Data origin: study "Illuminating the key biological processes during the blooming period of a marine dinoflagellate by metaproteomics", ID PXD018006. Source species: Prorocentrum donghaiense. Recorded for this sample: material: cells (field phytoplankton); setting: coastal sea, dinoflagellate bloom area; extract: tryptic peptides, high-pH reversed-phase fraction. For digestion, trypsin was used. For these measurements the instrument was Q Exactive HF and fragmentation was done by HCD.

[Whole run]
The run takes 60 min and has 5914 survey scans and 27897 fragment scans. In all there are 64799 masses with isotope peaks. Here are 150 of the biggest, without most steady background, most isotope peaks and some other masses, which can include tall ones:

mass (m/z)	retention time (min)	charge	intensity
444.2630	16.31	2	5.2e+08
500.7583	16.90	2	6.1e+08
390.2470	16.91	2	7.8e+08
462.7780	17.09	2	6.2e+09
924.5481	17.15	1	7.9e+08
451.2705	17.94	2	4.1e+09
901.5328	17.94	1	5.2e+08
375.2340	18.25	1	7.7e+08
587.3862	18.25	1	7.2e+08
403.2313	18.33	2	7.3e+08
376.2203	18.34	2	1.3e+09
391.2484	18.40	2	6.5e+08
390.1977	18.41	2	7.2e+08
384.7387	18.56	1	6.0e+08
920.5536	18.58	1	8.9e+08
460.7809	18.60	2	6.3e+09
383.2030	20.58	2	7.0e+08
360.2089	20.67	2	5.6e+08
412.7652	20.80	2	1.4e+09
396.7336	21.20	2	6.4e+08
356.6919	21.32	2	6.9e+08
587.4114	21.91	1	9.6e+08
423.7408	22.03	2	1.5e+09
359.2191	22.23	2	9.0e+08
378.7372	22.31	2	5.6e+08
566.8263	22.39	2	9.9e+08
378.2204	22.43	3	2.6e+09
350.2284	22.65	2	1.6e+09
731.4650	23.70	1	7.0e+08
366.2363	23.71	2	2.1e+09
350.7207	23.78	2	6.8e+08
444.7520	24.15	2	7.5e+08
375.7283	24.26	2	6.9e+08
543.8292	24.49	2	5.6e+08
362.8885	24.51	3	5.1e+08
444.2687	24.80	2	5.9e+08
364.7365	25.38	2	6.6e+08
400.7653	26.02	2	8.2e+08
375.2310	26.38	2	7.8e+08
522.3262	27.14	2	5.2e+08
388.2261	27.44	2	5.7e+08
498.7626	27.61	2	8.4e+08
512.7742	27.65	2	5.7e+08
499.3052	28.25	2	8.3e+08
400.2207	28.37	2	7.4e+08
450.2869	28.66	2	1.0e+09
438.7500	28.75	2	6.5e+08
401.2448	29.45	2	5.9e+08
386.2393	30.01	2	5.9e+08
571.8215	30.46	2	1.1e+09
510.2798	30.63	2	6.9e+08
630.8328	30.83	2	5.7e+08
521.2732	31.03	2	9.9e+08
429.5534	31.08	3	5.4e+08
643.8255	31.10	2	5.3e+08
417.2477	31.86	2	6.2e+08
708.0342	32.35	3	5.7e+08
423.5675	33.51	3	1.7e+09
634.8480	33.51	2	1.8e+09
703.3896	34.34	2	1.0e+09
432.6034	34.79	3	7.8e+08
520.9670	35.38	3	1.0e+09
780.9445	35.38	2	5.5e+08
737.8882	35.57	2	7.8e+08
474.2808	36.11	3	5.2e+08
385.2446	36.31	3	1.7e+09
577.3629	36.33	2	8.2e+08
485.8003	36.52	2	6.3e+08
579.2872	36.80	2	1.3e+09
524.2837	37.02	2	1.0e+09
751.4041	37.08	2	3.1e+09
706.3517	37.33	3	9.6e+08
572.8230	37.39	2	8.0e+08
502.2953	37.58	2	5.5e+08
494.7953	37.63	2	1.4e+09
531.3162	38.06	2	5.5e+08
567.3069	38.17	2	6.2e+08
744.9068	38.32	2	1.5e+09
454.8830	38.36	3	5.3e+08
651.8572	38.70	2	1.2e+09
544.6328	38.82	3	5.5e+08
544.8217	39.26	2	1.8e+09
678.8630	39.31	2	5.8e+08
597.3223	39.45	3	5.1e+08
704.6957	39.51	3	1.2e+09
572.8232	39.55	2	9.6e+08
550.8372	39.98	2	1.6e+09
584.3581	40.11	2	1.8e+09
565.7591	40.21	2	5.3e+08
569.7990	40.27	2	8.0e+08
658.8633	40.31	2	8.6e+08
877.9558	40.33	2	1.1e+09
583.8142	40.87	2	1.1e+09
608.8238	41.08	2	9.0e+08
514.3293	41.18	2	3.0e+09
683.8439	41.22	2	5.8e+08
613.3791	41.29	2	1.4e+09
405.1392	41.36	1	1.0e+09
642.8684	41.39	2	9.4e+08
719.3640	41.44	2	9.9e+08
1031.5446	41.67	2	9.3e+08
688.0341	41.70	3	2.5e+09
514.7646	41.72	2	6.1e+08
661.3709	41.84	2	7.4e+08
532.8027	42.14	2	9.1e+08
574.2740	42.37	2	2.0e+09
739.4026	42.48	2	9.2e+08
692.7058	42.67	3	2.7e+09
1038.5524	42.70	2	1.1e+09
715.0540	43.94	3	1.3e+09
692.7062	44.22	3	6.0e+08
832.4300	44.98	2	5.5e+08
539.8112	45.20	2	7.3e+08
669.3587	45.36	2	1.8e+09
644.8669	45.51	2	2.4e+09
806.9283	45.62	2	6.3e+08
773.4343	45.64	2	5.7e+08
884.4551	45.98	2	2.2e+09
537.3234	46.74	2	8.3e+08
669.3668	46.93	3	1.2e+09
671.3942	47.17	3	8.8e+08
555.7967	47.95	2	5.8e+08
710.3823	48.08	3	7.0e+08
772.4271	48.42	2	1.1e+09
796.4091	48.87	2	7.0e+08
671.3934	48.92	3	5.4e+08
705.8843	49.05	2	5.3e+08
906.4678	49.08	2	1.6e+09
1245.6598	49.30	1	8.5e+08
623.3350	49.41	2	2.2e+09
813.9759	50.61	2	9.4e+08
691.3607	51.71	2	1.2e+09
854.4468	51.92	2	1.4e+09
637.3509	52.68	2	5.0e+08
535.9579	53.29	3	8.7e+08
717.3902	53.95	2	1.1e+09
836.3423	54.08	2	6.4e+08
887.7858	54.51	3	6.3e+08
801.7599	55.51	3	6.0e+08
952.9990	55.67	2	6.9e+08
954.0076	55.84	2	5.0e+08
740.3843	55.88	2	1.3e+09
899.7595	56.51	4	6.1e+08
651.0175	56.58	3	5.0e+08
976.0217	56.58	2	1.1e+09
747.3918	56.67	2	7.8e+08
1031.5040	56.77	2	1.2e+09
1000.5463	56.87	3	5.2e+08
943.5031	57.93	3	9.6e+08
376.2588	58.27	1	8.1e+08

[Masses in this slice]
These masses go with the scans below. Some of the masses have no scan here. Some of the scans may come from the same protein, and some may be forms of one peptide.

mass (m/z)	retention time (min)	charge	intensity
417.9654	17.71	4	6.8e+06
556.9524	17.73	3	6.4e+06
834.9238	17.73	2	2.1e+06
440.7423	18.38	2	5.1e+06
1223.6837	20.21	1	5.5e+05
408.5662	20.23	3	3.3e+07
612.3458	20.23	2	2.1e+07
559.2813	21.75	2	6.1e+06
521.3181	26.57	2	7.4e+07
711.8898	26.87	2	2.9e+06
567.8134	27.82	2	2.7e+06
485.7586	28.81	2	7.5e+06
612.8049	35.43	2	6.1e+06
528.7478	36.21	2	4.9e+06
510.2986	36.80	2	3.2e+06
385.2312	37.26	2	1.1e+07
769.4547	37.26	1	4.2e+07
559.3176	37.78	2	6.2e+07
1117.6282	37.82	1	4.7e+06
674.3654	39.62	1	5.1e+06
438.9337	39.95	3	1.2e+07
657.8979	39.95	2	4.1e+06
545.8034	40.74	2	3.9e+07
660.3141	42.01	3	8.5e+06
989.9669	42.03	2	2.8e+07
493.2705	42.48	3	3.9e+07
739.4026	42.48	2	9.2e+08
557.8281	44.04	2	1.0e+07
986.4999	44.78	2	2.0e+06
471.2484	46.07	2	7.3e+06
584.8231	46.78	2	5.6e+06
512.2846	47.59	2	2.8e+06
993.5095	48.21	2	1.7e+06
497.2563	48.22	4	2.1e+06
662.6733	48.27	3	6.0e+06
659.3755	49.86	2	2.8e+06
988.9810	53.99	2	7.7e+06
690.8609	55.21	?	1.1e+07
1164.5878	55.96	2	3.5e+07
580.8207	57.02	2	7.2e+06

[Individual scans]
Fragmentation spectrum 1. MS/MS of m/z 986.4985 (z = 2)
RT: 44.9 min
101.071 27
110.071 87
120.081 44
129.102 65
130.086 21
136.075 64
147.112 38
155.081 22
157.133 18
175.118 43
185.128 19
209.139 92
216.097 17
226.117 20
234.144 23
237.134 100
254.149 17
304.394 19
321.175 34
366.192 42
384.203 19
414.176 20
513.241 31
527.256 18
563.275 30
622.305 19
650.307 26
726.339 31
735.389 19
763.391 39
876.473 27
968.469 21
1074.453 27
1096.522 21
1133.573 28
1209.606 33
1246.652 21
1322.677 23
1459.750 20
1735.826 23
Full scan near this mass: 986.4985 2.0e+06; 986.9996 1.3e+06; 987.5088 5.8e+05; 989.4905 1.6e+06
Labelled peaks:
b2	237.134
a2	209.139
immonium H	110.071
y1-H2O	129.102
immonium Y	136.075
immonium F	120.081
b3-H2O	366.192
b6	763.391
y1	147.112
y3	321.175
y10	1209.606
b4	513.241
y6	726.339
y5	563.275
b9	1133.573
immonium Q	101.071
b7	876.473
b5	650.307
y2	234.144
y11	1322.677
b10	1246.652
y1-NH3	130.086
y8	968.469
y9	1096.522
FEH internal	414.176
y12	1459.750
a5	622.305
b3	384.203
a6	735.389
FEHL internal	527.256
QS internal	216.097
Best match: HVFEHLLQEIYNQSSK
Match confidence: 0.99
From: Uncharacterized protein (PCOR1329_LOCUS70202, A0ABN9WSI0, Prorocentrum cordatum)

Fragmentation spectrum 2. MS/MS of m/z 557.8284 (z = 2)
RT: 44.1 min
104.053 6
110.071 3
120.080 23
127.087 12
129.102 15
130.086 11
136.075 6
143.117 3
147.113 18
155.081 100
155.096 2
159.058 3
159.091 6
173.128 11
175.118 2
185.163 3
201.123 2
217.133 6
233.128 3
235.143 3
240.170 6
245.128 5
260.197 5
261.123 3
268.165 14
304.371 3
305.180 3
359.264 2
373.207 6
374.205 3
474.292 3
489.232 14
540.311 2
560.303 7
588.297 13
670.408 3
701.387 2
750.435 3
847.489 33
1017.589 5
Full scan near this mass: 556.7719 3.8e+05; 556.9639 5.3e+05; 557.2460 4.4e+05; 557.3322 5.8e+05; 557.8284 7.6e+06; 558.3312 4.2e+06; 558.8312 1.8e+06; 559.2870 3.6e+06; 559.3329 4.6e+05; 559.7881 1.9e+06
Labelled peaks:
b2	155.081
y7	847.489
y1	147.113
y1-H2O	129.102
b3	268.165
PYLD internal	489.232
PYLDV internal	588.297
a2	127.087
y1-NH3	130.086
a3	240.170
immonium Y	136.075
y2	260.197
y9	1017.589
PY internal	261.123
y4	474.292
PY-CO internal	233.128
y6	750.435
LPY internal	374.205
PYLDVI internal	701.387
y3	359.264
Best match: PGLPYLDVIK
Match confidence: 0.99
From: Delta-aminolevulinic acid dehydratase (PCOR1329_LOCUS72525, A0ABN9X1D5, Prorocentrum cordatum)

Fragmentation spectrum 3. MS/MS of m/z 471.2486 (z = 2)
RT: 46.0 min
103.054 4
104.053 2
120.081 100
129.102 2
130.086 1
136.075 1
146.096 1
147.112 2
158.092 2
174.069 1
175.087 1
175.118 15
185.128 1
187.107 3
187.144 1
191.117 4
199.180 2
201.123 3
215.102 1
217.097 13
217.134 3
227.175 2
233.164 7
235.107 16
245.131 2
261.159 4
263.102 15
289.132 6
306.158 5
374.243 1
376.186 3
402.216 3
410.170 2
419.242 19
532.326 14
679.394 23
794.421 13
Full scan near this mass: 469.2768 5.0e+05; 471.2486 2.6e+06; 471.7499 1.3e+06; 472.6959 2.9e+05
Labelled peaks:
immonium F	120.081
y5	679.394
y3	419.242
a2	235.107
b2	263.102
y1	175.118
y4	532.326
y6	794.421
FI-CO internal	233.164
y2-NH3	289.132
y2	306.158
FI internal	261.159
DFI internal	376.186
y3-NH3	402.216
IM internal	245.131
II internal	227.175
b3	410.170
y1-NH3	158.092
II-CO internal	199.180
immonium M	104.053
FII internal	374.243
Best match: FDFIIMR
Match confidence: 0.99
From: phosphoglycerate mutase (2,3-diphosphoglycerate-dependent) (PCOR1329_LOCUS76155, A0ABN9XF13, Prorocentrum cordatum)

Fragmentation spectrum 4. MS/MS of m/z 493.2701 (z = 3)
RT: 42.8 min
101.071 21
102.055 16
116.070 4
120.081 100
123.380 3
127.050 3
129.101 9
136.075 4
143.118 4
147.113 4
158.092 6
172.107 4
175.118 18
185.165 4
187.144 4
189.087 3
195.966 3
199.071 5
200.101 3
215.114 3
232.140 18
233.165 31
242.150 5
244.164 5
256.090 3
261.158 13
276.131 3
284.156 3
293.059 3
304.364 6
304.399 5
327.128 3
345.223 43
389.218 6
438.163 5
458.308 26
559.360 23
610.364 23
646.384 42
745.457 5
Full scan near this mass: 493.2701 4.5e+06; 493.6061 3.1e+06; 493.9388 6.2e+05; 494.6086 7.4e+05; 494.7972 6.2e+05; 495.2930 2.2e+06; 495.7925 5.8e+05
Labelled peaks:
immonium F	120.081
y3	345.223
y6	646.384
a2	233.165
y4	458.308
y5	559.360
immonium Q	101.071
y2	232.140
y1	175.118
immonium E	102.055
b2	261.158
b3	389.218
y1-NH3	158.092
LQ internal	242.150
y7	745.457
QA-CO internal	172.107
QA internal	200.101
ST internal	189.087
y2-NH3	215.114
Best match: FLQAGSEVSTLLGR
Match confidence: 0.99
From: H(+)-transporting two-sector ATPase (atpB, A8CCZ5, Prorocentrum micans)

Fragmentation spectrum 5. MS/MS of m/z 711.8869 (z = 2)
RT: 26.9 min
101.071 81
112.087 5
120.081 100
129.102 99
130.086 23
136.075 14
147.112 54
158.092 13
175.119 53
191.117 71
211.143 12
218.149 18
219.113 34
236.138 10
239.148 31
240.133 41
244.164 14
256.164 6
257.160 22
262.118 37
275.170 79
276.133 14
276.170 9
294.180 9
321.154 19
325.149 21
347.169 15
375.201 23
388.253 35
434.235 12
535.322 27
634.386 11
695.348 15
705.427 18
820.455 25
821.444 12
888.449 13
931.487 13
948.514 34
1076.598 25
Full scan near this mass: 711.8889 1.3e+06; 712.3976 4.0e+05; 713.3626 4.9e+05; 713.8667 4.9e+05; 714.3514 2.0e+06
Labelled peaks:
immonium F	120.081
y1-H2O	129.102
immonium Q	101.071
y3	275.170
a2	191.117
y1	147.112
y4	388.253
b2	219.113
y9	948.514
y5	535.322
y10	1076.598
y8	820.455
y1-NH3	130.086
y3-H2O	257.160
y2	218.149
y7	705.427
b3	347.169
FQ internal	276.133
b8	888.449
y9-NH3	931.487
y6	634.386
Best match: AFQKQDAVFIGAK
Match confidence: 0.99
From: Small ribosomal subunit protein uS17 N-terminal domain-containing protein (PCOR1329_LOCUS5911, A0ABN9PTQ0, Prorocentrum cordatum)

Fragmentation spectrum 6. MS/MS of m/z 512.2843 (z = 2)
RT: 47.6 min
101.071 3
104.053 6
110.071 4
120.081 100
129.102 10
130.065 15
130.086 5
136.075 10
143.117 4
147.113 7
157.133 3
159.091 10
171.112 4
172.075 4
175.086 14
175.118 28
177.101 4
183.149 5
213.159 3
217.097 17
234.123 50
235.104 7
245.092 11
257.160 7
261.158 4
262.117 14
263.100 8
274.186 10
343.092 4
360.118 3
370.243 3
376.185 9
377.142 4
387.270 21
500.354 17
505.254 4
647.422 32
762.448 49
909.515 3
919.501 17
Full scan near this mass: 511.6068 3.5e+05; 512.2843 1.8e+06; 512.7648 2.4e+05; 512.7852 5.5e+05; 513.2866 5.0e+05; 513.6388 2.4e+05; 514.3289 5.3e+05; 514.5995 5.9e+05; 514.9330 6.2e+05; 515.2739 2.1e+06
Labelled peaks:
immonium F	120.081
a2	234.123
y6	762.448
y5	647.422
y1	175.118
y3	387.270
y4	500.354
b2	262.117
b2-NH3	245.092
y2	274.186
DFL internal	376.185
FD internal	263.100
y2-NH3	257.160
b3	377.142
FL internal	261.158
b3-NH3	360.118
IV internal	213.159
y7	909.515
y3-NH3	370.243
Best match: NFDFLIVR
Match confidence: 0.99
From: phosphoglycerate mutase (2,3-diphosphoglycerate-dependent) (PCOR1329_LOCUS76155, A0ABN9XF13, Prorocentrum cordatum)

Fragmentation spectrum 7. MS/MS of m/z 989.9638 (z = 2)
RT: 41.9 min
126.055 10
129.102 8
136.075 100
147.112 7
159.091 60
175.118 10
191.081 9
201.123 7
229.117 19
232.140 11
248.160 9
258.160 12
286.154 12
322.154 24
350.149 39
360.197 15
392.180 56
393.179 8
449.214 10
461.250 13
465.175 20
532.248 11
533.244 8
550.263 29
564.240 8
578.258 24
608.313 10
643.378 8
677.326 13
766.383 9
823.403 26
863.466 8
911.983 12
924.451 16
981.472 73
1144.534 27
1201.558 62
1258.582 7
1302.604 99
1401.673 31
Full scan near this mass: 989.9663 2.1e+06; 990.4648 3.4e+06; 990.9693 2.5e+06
Labelled peaks:
immonium Y	136.075
y14	1302.604
y11	981.472
y13	1201.558
immonium W	159.091
b3	392.180
YW internal	350.149
y15	1401.673
a4	550.263
y12	1144.534
y9	823.403
YW-CO internal	322.154
b4	578.258
DYW internal	465.175
b2	229.117
y10	924.451
y4	360.197
b5	677.326
WV-CO internal	258.160
WV internal	286.154
y2	232.140
y6	608.313
YWV internal	449.214
y1	175.118
y8	766.383
DYWV internal	564.240
a2	201.123
Best match: LDYWVTGYGTGGTFTGAGR
Match confidence: 0.99
From: Tryptophan synthase beta chain-like PALP domain-containing protein (PCOR1329_LOCUS64410, A0ABN9W677, Prorocentrum cordatum)

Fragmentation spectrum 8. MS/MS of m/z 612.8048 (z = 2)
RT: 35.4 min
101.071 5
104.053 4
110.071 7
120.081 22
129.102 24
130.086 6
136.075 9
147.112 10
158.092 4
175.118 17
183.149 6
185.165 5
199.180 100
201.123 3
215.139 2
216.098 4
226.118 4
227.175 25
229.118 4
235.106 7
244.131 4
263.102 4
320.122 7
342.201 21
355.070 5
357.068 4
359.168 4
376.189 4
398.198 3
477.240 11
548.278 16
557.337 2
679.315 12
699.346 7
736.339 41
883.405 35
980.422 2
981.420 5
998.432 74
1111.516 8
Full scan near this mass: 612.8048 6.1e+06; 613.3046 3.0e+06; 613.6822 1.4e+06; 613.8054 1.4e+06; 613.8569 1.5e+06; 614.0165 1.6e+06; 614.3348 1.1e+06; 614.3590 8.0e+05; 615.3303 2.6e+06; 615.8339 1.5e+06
Labelled peaks:
a2	199.180
y9	998.432
y7	736.339
y8	883.405
b2	227.175
immonium F	120.081
b3	342.201
y1	175.118
y5	548.278
y6	679.315
y4	477.240
y10	1111.516
DF-CO internal	235.106
DFG internal	320.122
immonium M	104.053
ID internal	229.118
TN internal	216.098
y1-NH3	158.092
DF internal	263.102
y3-NH3	359.168
y3	376.189
ID-CO internal	201.123
y9-H2O	980.422
Best match: IIDFGMATNSR
Match confidence: 0.99
From: Protein kinase domain-containing protein (PCOR1329_LOCUS66474, A0ABN9WE07, Prorocentrum cordatum)

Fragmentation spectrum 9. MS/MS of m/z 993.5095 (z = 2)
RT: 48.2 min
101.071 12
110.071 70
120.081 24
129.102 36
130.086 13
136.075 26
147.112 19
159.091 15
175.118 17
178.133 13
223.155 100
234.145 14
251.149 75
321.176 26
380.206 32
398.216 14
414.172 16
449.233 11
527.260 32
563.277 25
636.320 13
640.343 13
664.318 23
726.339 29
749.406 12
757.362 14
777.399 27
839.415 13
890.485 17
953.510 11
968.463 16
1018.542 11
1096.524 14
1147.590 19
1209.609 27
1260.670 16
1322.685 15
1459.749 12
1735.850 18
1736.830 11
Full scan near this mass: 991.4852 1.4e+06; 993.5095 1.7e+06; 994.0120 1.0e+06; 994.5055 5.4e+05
Labelled peaks: no assignments
Best match: unknown

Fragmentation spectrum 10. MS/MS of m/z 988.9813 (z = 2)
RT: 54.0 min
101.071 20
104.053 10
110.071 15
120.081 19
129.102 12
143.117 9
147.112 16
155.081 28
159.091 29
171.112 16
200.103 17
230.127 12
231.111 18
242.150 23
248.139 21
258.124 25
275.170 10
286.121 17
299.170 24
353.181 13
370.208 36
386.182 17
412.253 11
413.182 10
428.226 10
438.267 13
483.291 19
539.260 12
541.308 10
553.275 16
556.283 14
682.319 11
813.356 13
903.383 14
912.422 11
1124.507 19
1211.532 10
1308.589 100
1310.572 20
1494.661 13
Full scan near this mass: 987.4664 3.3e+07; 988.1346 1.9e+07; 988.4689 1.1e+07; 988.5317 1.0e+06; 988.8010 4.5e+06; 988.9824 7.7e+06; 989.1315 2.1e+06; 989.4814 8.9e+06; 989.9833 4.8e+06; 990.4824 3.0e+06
Labelled peaks:
y12	1308.589
GIQA internal	370.208
immonium W	159.091
AW internal	258.124
GIQ internal	299.170
IQ internal	242.150
immonium Q	101.071
immonium F	120.081
y10	1124.507
b5	483.291
QA internal	200.103
QAW internal	386.182
b2	171.112
y5	553.275
y1	147.112
y13	1494.661
y7	813.356
y1-H2O	129.102
AW-CO internal	230.127
y6	682.319
y8	912.422
b4	412.253
y3	275.170
y11	1211.532
immonium M	104.053
a2	143.117
Best match: LGIQAWPSPDVMEFMGAK
Match confidence: 0.99
From: phosphoglycerate mutase (2,3-diphosphoglycerate-dependent) (PCOR1329_LOCUS76155, A0ABN9XF13, Prorocentrum cordatum)

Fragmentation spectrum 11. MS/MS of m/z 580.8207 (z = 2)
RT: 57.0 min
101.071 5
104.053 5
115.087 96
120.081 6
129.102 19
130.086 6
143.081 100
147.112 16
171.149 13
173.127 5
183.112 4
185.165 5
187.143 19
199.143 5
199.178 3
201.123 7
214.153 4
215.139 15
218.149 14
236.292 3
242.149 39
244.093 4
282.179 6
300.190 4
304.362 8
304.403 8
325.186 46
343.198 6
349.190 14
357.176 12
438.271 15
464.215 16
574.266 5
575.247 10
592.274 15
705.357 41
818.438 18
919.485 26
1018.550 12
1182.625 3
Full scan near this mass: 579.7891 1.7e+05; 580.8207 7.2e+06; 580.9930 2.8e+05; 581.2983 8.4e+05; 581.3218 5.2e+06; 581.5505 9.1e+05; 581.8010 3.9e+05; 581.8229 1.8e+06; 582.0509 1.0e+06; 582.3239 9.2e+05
Labelled peaks:
b1	143.081
a1	115.087
b3-H2O	325.186
y6	705.357
b2	242.149
y8	919.485
TL-CO internal	187.143
y1-H2O	129.102
y7	818.438
y1	147.112
TL internal	215.139
y5	592.274
b4-H2O	438.271
y2	218.149
y3	349.190
y9	1018.550
LEN internal	357.176
y5-NH3	575.247
y2-NH3	201.123
y1-NH3	130.086
b3	343.198
y5-H2O	574.266
immonium M	104.053
EN internal	244.093
a2	214.153
Best match: (carb)-VVTLLENMAK
Match confidence: 0.90
From: Uncharacterized protein (PCOR1329_LOCUS56986, A0ABN9VG44, Prorocentrum cordatum)

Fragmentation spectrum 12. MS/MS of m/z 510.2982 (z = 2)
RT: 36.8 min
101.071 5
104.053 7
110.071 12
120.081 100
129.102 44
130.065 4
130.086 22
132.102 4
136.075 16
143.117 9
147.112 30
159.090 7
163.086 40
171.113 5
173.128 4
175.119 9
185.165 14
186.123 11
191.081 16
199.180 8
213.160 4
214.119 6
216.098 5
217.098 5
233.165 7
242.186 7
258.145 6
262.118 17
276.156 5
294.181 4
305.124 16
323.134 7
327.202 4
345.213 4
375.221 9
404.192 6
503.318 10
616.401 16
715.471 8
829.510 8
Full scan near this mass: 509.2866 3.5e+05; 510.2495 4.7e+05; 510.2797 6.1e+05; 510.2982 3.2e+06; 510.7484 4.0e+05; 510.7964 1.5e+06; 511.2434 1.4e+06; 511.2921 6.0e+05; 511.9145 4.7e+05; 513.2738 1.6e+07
Labelled peaks:
immonium F	120.081
y1-H2O	129.102
a1	163.086
y1	147.112
y1-NH3	130.086
b2	305.124
y5	616.401
b1	191.081
VL-CO internal	185.165
NV-CO internal	186.123
y4	503.318
y3	375.221
y7	829.510
y6	715.471
LK internal	242.186
NV internal	214.119
y2-H2O	258.145
b3	404.192
y2	276.156
NVL internal	327.202
VL internal	213.160
Best match: (carb)-FNVLKVEK
Match confidence: 0.90
From: Small ribosomal subunit protein uS17 N-terminal domain-containing protein (PCOR1329_LOCUS5911, A0ABN9PTQ0, Prorocentrum cordatum)

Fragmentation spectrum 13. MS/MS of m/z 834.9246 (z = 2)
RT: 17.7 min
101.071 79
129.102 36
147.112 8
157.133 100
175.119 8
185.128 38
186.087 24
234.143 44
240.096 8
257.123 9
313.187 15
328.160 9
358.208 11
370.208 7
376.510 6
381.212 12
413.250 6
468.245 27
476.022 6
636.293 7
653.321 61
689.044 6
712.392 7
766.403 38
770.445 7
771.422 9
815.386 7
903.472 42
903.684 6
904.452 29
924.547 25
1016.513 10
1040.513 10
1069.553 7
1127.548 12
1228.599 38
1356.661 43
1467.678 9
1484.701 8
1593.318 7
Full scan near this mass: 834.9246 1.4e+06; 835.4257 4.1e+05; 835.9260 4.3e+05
Labelled peaks:
a2	157.133
immonium Q	101.071
y6	653.321
y2	234.143
y13	1356.661
y8	903.472
b2	185.128
y7	766.403
y11	1228.599
y1-H2O	129.102
y4	468.245
QG internal	186.087
b3	313.187
y3	381.212
y10	1127.548
y9	1040.513
b10	1016.513
y14-NH3	1467.678
QGA internal	257.123
y1	147.112
y14	1484.701
b4	370.208
y6-NH3	636.293
Best match: AIQGATSHHLGQSFSK
Match confidence: 0.99
From: proline--tRNA ligase (PCOR1329_LOCUS45645, A0ABN9U7X3, Prorocentrum cordatum)

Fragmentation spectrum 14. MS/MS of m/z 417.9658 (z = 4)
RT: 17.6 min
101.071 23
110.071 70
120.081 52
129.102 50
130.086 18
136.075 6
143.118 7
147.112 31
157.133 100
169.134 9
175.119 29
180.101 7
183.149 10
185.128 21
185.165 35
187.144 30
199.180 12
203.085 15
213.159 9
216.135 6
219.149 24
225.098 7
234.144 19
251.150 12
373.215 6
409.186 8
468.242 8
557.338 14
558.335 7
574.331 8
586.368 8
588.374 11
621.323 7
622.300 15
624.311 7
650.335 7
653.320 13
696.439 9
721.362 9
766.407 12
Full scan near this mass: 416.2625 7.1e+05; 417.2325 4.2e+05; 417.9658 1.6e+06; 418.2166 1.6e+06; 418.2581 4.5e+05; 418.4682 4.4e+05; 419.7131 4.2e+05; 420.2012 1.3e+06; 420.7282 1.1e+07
Same neutral mass as scan 13, in a different charge state and at about the same time. Recurring here: that scan's b2, y1, y2, y4, y6 and y7.
Labelled peaks:
a2	157.133
immonium H	110.071
immonium F	120.081
y1-H2O	129.102
y1	147.112
immonium Q	101.071
b2	185.128
y2	234.144
y1-NH3	130.086
y6	653.320
HL internal	251.150
y7	766.407
y4	468.242
SH internal	225.098
y2-H2O	216.135
Best match: AIQGATSHHLGQSFSK
Match confidence: 0.90
From: proline--tRNA ligase (PCOR1329_LOCUS45645, A0ABN9U7X3, Prorocentrum cordatum)

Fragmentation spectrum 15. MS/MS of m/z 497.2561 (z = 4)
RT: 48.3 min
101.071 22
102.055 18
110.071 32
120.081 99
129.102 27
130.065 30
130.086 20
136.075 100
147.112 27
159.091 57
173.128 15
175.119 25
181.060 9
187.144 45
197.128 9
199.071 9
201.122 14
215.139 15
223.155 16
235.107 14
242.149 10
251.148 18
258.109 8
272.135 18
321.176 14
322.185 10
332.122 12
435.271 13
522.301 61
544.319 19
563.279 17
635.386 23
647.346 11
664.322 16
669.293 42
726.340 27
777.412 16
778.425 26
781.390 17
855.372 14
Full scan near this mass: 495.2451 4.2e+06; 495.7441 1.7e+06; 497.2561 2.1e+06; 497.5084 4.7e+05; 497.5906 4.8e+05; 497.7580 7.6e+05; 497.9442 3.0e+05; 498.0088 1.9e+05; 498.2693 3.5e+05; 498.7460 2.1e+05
Labelled peaks: no assignments
Best match: no confident match

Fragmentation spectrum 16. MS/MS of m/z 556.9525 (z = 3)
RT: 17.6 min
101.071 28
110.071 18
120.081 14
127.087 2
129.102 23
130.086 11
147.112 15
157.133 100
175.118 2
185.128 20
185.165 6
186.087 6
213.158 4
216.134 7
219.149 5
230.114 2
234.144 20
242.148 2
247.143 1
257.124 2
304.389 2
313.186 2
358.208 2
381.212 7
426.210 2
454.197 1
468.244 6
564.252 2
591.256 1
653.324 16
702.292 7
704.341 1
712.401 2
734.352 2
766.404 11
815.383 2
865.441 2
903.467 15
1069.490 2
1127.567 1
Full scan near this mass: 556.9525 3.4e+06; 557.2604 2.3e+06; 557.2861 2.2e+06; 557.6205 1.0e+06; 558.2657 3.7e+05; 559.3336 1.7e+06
Same neutral mass as scan 13, at another charge and at about the same time. Recurring here: scan 13's y1, y2, y3, y4, y6, y7, y8 and y10.
Labelled peaks:
a2	157.133
immonium Q	101.071
y1-H2O	129.102
b2	185.128
y2	234.144
immonium H	110.071
y6	653.324
y1	147.112
y8	903.467
immonium F	120.081
y1-NH3	130.086
y7	766.404
y3	381.212
y2-H2O	216.134
y4	468.244
QG internal	186.087
y14-NH3++	734.352
QGA internal	257.124
IQ internal	242.148
b3	313.186
GAT internal	230.114
y10	1127.567
Best match: AIQGATSHHLGQSFSK
Match confidence: 0.99
From: proline--tRNA ligase (PCOR1329_LOCUS45645, A0ABN9U7X3, Prorocentrum cordatum)

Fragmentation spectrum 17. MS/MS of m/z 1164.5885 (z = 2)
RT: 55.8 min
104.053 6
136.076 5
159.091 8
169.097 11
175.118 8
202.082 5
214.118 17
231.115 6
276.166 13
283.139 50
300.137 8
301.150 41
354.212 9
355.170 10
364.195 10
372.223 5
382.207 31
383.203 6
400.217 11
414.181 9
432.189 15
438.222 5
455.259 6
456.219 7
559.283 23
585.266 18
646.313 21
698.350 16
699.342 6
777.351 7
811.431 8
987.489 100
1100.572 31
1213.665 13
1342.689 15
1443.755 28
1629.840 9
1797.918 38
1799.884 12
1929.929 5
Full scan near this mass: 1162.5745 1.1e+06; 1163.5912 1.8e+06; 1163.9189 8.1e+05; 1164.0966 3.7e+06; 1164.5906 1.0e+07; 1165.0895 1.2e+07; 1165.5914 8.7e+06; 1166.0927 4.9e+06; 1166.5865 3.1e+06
Labelled peaks:
y9	987.489
b3-H2O	283.139
b3	301.150
y16	1797.918
b4-H2O	382.207
y10	1100.572
y13	1443.755
y5	559.283
y6	646.313
b2	214.118
PAWTE(me)V internal	698.350
NSVM internal	432.189
y12	1342.689
b4	400.217
PA internal	169.097
y14	1629.840
y1	175.118
immonium W	159.091
MPA internal	300.137
y7	777.351
PAWT internal	456.219
b7	699.342
VM internal	231.115
immonium M	104.053
NS internal	202.082
a4	372.223
Best match: VNSVMPAWTE(me)VLPLMSPGE(me)SR
Match confidence: 0.75
Could also be: VNSVMPAWTE(me)VLPLMSPGESR(me) (confidence 0.10); something unlisted (confidence 0.15)
The fragments leave the site open.
From: peptidylprolyl isomerase (PCOR1329_LOCUS25669, A0ABN9S1G8, Prorocentrum cordatum), if the peptide is right

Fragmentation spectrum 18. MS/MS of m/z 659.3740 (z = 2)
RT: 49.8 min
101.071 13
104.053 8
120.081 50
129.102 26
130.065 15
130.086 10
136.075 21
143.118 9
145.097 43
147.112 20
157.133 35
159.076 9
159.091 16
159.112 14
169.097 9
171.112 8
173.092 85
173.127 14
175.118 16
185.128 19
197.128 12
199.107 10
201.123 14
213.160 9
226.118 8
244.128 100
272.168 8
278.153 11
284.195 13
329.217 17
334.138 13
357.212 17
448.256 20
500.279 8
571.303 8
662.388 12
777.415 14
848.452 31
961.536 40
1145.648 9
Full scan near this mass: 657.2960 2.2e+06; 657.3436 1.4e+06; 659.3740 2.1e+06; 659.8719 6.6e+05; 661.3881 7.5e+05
Labelled peaks: no assignments
Best match: unassigned

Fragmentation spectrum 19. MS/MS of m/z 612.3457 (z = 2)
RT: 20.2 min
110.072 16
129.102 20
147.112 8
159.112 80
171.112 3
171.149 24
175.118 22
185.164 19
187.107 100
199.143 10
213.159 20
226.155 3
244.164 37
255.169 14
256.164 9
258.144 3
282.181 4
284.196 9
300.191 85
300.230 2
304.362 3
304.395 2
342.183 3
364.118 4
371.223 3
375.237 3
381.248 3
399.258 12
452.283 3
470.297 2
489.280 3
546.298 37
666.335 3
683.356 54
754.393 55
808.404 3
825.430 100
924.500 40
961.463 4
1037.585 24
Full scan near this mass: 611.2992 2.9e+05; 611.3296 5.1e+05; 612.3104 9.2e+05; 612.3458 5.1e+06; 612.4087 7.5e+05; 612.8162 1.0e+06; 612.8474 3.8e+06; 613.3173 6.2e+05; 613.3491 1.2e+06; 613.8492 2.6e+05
Labelled peaks:
y8	825.430
b2	187.107
b3	300.191
a2	159.112
y7	754.393
y6	683.356
y9	924.500
y5	546.298
y10	1037.585
y1	175.118
VL internal	213.159
VL-CO internal	185.164
immonium H	110.072
b4	399.258
LVA internal	284.196
b3-H2O	282.181
b5-H2O	452.283
y8-NH3	808.404
b4-H2O	381.248
y6-NH3	666.335
y4	489.280
y6++	342.183
VA internal	171.112
y3	375.237
b5	470.297
Best match: SVLVAAHGNSLR
Match confidence: 0.99
From: phosphoglycerate mutase (2,3-diphosphoglycerate-dependent) (PCOR1329_LOCUS76155, A0ABN9XF13, Prorocentrum cordatum)

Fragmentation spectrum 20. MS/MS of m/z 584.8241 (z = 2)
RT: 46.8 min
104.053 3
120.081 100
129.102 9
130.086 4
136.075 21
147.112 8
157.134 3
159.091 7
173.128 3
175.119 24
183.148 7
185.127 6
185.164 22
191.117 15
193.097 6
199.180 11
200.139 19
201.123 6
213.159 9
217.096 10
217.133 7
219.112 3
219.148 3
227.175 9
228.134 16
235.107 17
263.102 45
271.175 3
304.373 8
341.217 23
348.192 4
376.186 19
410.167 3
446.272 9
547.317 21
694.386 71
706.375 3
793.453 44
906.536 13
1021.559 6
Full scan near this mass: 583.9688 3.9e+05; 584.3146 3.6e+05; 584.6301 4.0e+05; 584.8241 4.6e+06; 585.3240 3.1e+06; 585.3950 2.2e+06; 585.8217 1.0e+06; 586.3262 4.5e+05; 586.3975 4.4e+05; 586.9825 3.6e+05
Labelled peaks:
immonium F	120.081
y6	694.386
b2	263.102
y7	793.453
y1	175.119
IV-CO internal	185.164
y5	547.317
b3	376.186
a2	235.107
y8	906.536
y4	446.272
IV internal	213.159
y9	1021.559
AL internal	185.127
a3	348.192
y2-NH3	271.175
AL-CO internal	157.134
Best match: FDIVFTSALR
Match confidence: 0.90
From: phosphoglycerate mutase (2,3-diphosphoglycerate-dependent) (PCOR1329_LOCUS76155, A0ABN9XF13, Prorocentrum cordatum)

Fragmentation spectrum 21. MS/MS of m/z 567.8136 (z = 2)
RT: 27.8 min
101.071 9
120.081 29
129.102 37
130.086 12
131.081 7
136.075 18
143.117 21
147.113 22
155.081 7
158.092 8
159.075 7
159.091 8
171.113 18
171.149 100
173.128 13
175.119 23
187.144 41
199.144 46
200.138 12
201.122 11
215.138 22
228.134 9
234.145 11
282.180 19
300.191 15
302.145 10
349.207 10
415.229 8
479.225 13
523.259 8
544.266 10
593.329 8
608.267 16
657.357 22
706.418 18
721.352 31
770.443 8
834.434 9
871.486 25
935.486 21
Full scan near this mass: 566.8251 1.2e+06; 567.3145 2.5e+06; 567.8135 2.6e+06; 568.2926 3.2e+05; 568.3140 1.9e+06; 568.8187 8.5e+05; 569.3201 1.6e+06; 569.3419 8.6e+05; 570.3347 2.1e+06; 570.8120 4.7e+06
Labelled peaks:
a2	171.149
b2	199.144
TL-CO internal	187.144
y1-H2O	129.102
y6	721.352
y8-CH4SO	871.486
y1	147.113
y6-CH4SO	657.357
TL internal	215.138
y8	935.486
b3-H2O	282.180
y5	608.267
b3	300.191
y4	479.225
y1-NH3	130.086
y2-H2O	200.138
y2-NH3	201.122
y7	834.434
y7-CH4SO	770.443
y4-CH4SO	415.229
Best match: VVTLLENM(ox)AK selected as M+1
Match confidence: 0.99
From: Uncharacterized protein (PCOR1329_LOCUS56986, A0ABN9VG44, Prorocentrum cordatum)

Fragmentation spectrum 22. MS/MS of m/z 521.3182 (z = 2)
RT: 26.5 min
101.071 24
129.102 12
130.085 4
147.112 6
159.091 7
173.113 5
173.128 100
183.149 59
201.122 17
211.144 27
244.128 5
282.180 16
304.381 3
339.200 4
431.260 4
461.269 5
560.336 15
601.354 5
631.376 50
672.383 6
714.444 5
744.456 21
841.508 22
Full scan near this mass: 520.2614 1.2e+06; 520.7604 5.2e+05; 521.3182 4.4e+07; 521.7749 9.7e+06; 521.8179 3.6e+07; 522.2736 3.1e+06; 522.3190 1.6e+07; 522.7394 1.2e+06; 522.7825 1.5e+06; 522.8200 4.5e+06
Labelled peaks:
a2	173.128
PL-CO internal	183.149
y7	631.376
PL internal	211.144
y9	841.508
y8	744.456
b2	201.122
PLA internal	282.180
y6	560.336
y1-H2O	129.102
y1	147.112
y5	461.269
y1-NH3	130.085
Best match: TVPLAVGGTVK
Match confidence: 0.98
From: Uncharacterized protein (PCOR1329_LOCUS70202, A0ABN9WSI0, Prorocentrum cordatum)

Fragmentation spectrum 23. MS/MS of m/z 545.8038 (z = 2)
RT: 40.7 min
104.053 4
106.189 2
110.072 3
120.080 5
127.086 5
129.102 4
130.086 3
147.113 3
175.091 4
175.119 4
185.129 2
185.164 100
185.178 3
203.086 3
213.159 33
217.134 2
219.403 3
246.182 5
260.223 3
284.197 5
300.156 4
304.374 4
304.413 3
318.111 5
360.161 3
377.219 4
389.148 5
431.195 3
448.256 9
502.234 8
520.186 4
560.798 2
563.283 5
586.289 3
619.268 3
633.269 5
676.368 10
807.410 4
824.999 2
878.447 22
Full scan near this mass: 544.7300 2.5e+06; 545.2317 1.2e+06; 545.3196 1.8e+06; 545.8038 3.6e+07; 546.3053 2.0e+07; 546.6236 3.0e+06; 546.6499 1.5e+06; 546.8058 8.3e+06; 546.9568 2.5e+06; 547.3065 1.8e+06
Labelled peaks: no assignments
Best match: no confident match

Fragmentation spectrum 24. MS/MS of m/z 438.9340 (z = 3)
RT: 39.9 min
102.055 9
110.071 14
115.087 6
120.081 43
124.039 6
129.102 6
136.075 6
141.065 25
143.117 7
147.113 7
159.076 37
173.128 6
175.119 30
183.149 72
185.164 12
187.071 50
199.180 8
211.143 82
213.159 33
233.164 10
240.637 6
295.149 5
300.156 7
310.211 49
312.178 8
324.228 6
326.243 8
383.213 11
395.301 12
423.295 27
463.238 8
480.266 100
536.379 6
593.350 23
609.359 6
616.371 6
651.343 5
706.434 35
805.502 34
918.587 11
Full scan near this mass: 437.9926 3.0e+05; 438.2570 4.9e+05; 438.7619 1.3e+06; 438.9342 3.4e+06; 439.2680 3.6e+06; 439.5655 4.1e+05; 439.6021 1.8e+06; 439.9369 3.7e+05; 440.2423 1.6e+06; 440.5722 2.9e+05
Labelled peaks:
y4	480.266
IP internal	211.143
IP-CO internal	183.149
b2	187.071
PLV internal	310.211
a2	159.076
y6	706.434
y7	805.502
LV internal	213.159
y1	175.119
IPLV internal	423.295
y5	593.350
immonium H	110.071
LV-CO internal	185.164
y3	383.213
y8	918.587
immonium E	102.055
y4-NH3	463.238
y2	312.178
LVL internal	326.243
b3	300.156
b6	609.359
IPL internal	324.228
y4++	240.637
PLVLI internal	536.379
y2-NH3	295.149
Best match: GEIPLVLIPAHR
Match confidence: 0.99
From: Band 7 domain-containing protein (PCOR1329_LOCUS43042, A0ABN9TWQ7, Prorocentrum cordatum)

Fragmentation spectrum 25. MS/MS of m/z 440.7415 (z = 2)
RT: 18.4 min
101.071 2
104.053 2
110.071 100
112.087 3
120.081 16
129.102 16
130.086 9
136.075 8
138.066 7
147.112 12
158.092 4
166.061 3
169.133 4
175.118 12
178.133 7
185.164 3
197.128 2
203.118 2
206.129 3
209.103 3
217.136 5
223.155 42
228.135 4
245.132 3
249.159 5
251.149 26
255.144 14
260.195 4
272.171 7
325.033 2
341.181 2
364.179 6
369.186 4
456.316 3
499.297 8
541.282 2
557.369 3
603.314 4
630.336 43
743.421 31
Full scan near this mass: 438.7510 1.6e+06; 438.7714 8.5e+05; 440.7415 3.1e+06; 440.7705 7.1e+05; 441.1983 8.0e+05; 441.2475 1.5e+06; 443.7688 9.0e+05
Labelled peaks:
immonium H	110.071
y5	630.336
a2	223.155
y6	743.421
b2	251.149
y2-NH3	255.144
y1	175.118
y4	499.297
y2	272.171
b3-H2O	364.179
LM-CO internal	217.136
y3-NH3	369.186
LN internal	228.135
y1-NH3	158.092
LM internal	245.132
immonium R-NH3	112.087
immonium M	104.053
Best match: HLMLNPR
Match confidence: 0.90
From: DNA-directed RNA polymerase subunit (PCOR1329_LOCUS62165, A0ABN9VXL5, Prorocentrum cordatum)

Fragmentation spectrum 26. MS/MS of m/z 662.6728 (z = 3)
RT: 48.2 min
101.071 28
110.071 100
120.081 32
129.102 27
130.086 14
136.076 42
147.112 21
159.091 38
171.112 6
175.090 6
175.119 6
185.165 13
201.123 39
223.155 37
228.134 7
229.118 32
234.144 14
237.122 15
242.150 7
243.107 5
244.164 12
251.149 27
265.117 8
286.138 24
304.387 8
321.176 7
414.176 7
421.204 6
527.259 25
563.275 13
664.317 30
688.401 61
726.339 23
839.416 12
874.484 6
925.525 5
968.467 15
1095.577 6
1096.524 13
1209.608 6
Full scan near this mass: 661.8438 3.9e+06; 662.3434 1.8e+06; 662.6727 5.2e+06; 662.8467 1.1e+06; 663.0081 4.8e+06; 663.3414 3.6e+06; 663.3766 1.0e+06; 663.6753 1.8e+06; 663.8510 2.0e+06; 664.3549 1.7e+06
Labelled peaks: no assignments
Best match: unassigned

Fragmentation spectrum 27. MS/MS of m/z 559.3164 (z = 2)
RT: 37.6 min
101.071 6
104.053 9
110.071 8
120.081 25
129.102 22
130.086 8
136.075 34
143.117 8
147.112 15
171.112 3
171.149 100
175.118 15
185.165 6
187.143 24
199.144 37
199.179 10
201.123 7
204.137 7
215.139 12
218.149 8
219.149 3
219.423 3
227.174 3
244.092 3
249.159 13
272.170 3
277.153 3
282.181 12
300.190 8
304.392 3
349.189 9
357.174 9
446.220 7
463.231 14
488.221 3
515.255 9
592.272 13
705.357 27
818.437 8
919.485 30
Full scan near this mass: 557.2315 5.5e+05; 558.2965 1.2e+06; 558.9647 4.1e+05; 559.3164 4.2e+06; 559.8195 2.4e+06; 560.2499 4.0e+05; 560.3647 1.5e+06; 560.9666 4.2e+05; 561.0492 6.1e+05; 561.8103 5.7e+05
Against scan 11, the neutral mass is about 43.01 Da lighter. The peaks in common include scan 11's y1, y2, y3, y5, y6, y7 and y8. Shifted by that mass: that scan's b2 to 199.144, b3 to 300.190.
Labelled peaks:
a2	171.149
b2	199.144
y8	919.485
y6	705.357
TL-CO internal	187.143
y1-H2O	129.102
y1	147.112
y4	463.231
y5	592.272
TL internal	215.139
b3-H2O	282.181
LL-CO internal	199.179
LEN internal	357.174
y3	349.189
immonium M	104.053
y1-NH3	130.086
y2	218.149
b3	300.190
y7	818.437
y2-NH3	201.123
LL internal	227.174
EN internal	244.092
Best match: VVTLLENMAK
Match confidence: 0.99
From: Uncharacterized protein (PCOR1329_LOCUS56986, A0ABN9VG44, Prorocentrum cordatum)

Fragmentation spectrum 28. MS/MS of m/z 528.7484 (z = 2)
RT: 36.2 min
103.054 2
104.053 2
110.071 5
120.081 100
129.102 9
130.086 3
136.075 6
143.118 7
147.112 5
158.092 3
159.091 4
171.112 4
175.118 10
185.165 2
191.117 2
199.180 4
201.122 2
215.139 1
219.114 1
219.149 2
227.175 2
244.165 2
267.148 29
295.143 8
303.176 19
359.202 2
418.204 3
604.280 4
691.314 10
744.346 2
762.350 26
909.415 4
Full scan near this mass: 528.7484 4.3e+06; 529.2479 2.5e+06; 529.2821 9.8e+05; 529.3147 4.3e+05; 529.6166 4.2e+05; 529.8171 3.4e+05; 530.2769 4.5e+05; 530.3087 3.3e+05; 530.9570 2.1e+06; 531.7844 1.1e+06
Labelled peaks:
immonium F	120.081
a2	267.148
y7	762.350
y3	303.176
y1	175.118
y6	691.314
b2	295.143
y5	604.280
y8	909.415
immonium W	159.091
y4	418.204
y1-NH3	158.092
FA-CO internal	191.117
y7-H2O	744.346
FA internal	219.114
Best match: FFASWDGAR
Match confidence: 0.99
From: Matrin-type domain-containing protein (PCOR1329_LOCUS42129, A0ABN9TTA9, Prorocentrum cordatum)

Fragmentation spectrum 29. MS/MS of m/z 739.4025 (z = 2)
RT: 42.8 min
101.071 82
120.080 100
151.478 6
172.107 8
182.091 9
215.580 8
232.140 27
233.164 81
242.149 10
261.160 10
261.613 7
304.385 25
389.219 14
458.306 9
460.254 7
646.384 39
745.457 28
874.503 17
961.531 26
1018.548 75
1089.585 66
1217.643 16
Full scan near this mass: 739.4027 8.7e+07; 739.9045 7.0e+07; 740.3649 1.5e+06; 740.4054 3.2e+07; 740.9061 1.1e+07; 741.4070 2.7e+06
The same neutral mass as scan 4, in a different charge state and at about the same time. The peaks in common include scan 4's b2, b3, y2, y4, y6 and y7.
Labelled peaks:
immonium F	120.080
immonium Q	101.071
a2	233.164
y10	1018.548
y11	1089.585
y6	646.384
y7	745.457
y2	232.140
y9	961.531
y8	874.503
y12	1217.643
b3	389.219
b2	261.160
LQ internal	242.149
y4	458.306
b4	460.254
Best match: FLQAGSEVSTLLGR
Match confidence: 0.99
From: H(+)-transporting two-sector ATPase (atpB, A8CCZ5, Prorocentrum micans)

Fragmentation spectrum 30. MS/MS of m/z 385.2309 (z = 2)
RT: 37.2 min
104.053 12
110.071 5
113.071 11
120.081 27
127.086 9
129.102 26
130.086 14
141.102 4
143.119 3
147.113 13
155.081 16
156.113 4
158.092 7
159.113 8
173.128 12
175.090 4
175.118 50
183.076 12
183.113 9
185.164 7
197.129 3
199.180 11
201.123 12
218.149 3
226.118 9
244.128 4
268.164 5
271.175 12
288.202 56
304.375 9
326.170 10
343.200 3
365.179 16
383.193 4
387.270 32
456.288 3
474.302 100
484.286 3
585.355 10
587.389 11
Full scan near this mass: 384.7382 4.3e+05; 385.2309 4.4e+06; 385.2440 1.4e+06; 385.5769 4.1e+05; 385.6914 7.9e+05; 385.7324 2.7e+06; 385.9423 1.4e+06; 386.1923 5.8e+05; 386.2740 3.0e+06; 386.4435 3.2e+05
Labelled peaks:
y4	474.302
y2	288.202
y1	175.118
y3	387.270
a2	155.081
b4-H2O	365.179
b2	183.076
y2-NH3	271.175
LS-CO internal	173.128
LS internal	201.123
y5	587.389
LS-H2O internal	183.113
y1-NH3	158.092
a3	268.164
b4	383.193
y4-H2O	456.288
Best match: (pyro)-QALSVLR
Match confidence: 0.99
From: Pentatricopeptide repeat-containing protein, chloroplastic (PCOR1329_LOCUS20963, A0ABN9RJQ3, Prorocentrum cordatum)

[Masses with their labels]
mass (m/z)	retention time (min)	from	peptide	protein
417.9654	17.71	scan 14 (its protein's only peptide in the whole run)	AIQGATSHHLGQSFSK	proline--tRNA ligase (A0ABN9U7X3) (rests on one peptide)
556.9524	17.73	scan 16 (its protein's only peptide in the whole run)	AIQGATSHHLGQSFSK	proline--tRNA ligase (A0ABN9U7X3) (rests on one peptide)
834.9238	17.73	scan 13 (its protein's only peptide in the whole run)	AIQGATSHHLGQSFSK	proline--tRNA ligase (A0ABN9U7X3) (rests on one peptide)
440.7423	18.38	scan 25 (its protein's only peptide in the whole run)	HLMLNPR	DNA-directed RNA polymerase subunit (A0ABN9VXL5) (rests on one peptide)
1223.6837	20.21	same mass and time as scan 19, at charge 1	SVLVAAHGNSLR	phosphoglycerate mutase (2,3-diphosphoglycerate-dependent) (A0ABN9XF13)
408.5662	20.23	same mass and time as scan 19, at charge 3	SVLVAAHGNSLR	phosphoglycerate mutase (2,3-diphosphoglycerate-dependent) (A0ABN9XF13)
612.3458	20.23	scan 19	SVLVAAHGNSLR	phosphoglycerate mutase (2,3-diphosphoglycerate-dependent) (A0ABN9XF13)
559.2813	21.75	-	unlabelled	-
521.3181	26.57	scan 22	TVPLAVGGTVK	Uncharacterized protein (A0ABN9WSI0)
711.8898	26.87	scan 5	AFQKQDAVFIGAK	Small ribosomal subunit protein uS17 N-terminal domain-containing protein (A0ABN9PTQ0)
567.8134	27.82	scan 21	VVTLLENM(ox)AK selected as M+1	Uncharacterized protein (A0ABN9VG44)
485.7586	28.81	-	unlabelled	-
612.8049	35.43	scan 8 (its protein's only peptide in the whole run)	IIDFGMATNSR	Protein kinase domain-containing protein (A0ABN9WE07) (rests on one peptide)
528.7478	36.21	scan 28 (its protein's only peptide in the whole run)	FFASWDGAR	Matrin-type domain-containing protein (A0ABN9TTA9) (rests on one peptide)
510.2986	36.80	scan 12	(carb)-FNVLKVEK	Small ribosomal subunit protein uS17 N-terminal domain-containing protein (A0ABN9PTQ0)
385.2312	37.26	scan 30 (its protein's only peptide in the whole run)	(pyro)-QALSVLR	Pentatricopeptide repeat-containing protein, chloroplastic (A0ABN9RJQ3) (rests on one peptide)
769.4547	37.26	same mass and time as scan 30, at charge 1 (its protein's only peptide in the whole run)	(pyro)-QALSVLR	Pentatricopeptide repeat-containing protein, chloroplastic (A0ABN9RJQ3) (rests on one peptide)
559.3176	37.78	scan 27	VVTLLENMAK	Uncharacterized protein (A0ABN9VG44)
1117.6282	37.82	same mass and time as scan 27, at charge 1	VVTLLENMAK	Uncharacterized protein (A0ABN9VG44)
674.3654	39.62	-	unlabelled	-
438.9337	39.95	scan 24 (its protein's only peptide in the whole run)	GEIPLVLIPAHR	Band 7 domain-containing protein (A0ABN9TWQ7) (rests on one peptide)
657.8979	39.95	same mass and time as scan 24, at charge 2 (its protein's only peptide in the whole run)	GEIPLVLIPAHR	Band 7 domain-containing protein (A0ABN9TWQ7) (rests on one peptide)
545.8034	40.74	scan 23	unlabelled	-
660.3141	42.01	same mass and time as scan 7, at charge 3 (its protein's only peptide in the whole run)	LDYWVTGYGTGGTFTGAGR	Tryptophan synthase beta chain-like PALP domain-containing protein (A0ABN9W677) (rests on one peptide)
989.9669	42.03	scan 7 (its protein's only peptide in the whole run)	LDYWVTGYGTGGTFTGAGR	Tryptophan synthase beta chain-like PALP domain-containing protein (A0ABN9W677) (rests on one peptide)
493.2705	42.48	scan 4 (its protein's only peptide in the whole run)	FLQAGSEVSTLLGR	atpB (rests on one peptide)
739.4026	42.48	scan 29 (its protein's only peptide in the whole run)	FLQAGSEVSTLLGR	atpB (rests on one peptide)
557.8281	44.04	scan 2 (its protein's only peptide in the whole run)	PGLPYLDVIK	Delta-aminolevulinic acid dehydratase (A0ABN9X1D5) (rests on one peptide)
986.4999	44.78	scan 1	HVFEHLLQEIYNQSSK	Uncharacterized protein (A0ABN9WSI0)
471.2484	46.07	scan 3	FDFIIMR	phosphoglycerate mutase (2,3-diphosphoglycerate-dependent) (A0ABN9XF13)
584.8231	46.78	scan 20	FDIVFTSALR	phosphoglycerate mutase (2,3-diphosphoglycerate-dependent) (A0ABN9XF13)
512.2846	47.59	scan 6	NFDFLIVR	phosphoglycerate mutase (2,3-diphosphoglycerate-dependent) (A0ABN9XF13)
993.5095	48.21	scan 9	unlabelled	-
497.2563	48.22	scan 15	unlabelled	-
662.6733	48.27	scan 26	unlabelled	-
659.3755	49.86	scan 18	unlabelled	-
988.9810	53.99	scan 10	LGIQAWPSPDVMEFMGAK	phosphoglycerate mutase (2,3-diphosphoglycerate-dependent) (A0ABN9XF13)
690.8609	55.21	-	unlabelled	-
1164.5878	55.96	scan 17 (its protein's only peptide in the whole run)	VNSVMPAWTE(me)VLPLMSPGE(me)SR (uncertain)	peptidylprolyl isomerase (A0ABN9S1G8), if the peptide is right (rests on one peptide)
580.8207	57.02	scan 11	(carb)-VVTLLENMAK	Uncharacterized protein (A0ABN9VG44)

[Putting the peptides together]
- Scans 1 and 22: 2 peptides of Uncharacterized protein (PCOR1329_LOCUS70202, A0ABN9WSI0, Prorocentrum cordatum). These scans cover residues 51-61 and 167-182 of its 213 residues.
- Scans 3, 6, 10, 19 and 20: 5 peptides of phosphoglycerate mutase (2,3-diphosphoglycerate-dependent) (PCOR1329_LOCUS76155, A0ABN9XF13, Prorocentrum cordatum). These scans cover residues 94-101, 127-144, 528-534, 1794-1803 and 1920-1931 of its 1992 residues.
- Scans 5 and 12: 2 peptides of Small ribosomal subunit protein uS17 N-terminal domain-containing protein (PCOR1329_LOCUS5911, A0ABN9PTQ0, Prorocentrum cordatum). These scans cover residues 411-423 and 540-547 of its 561 residues.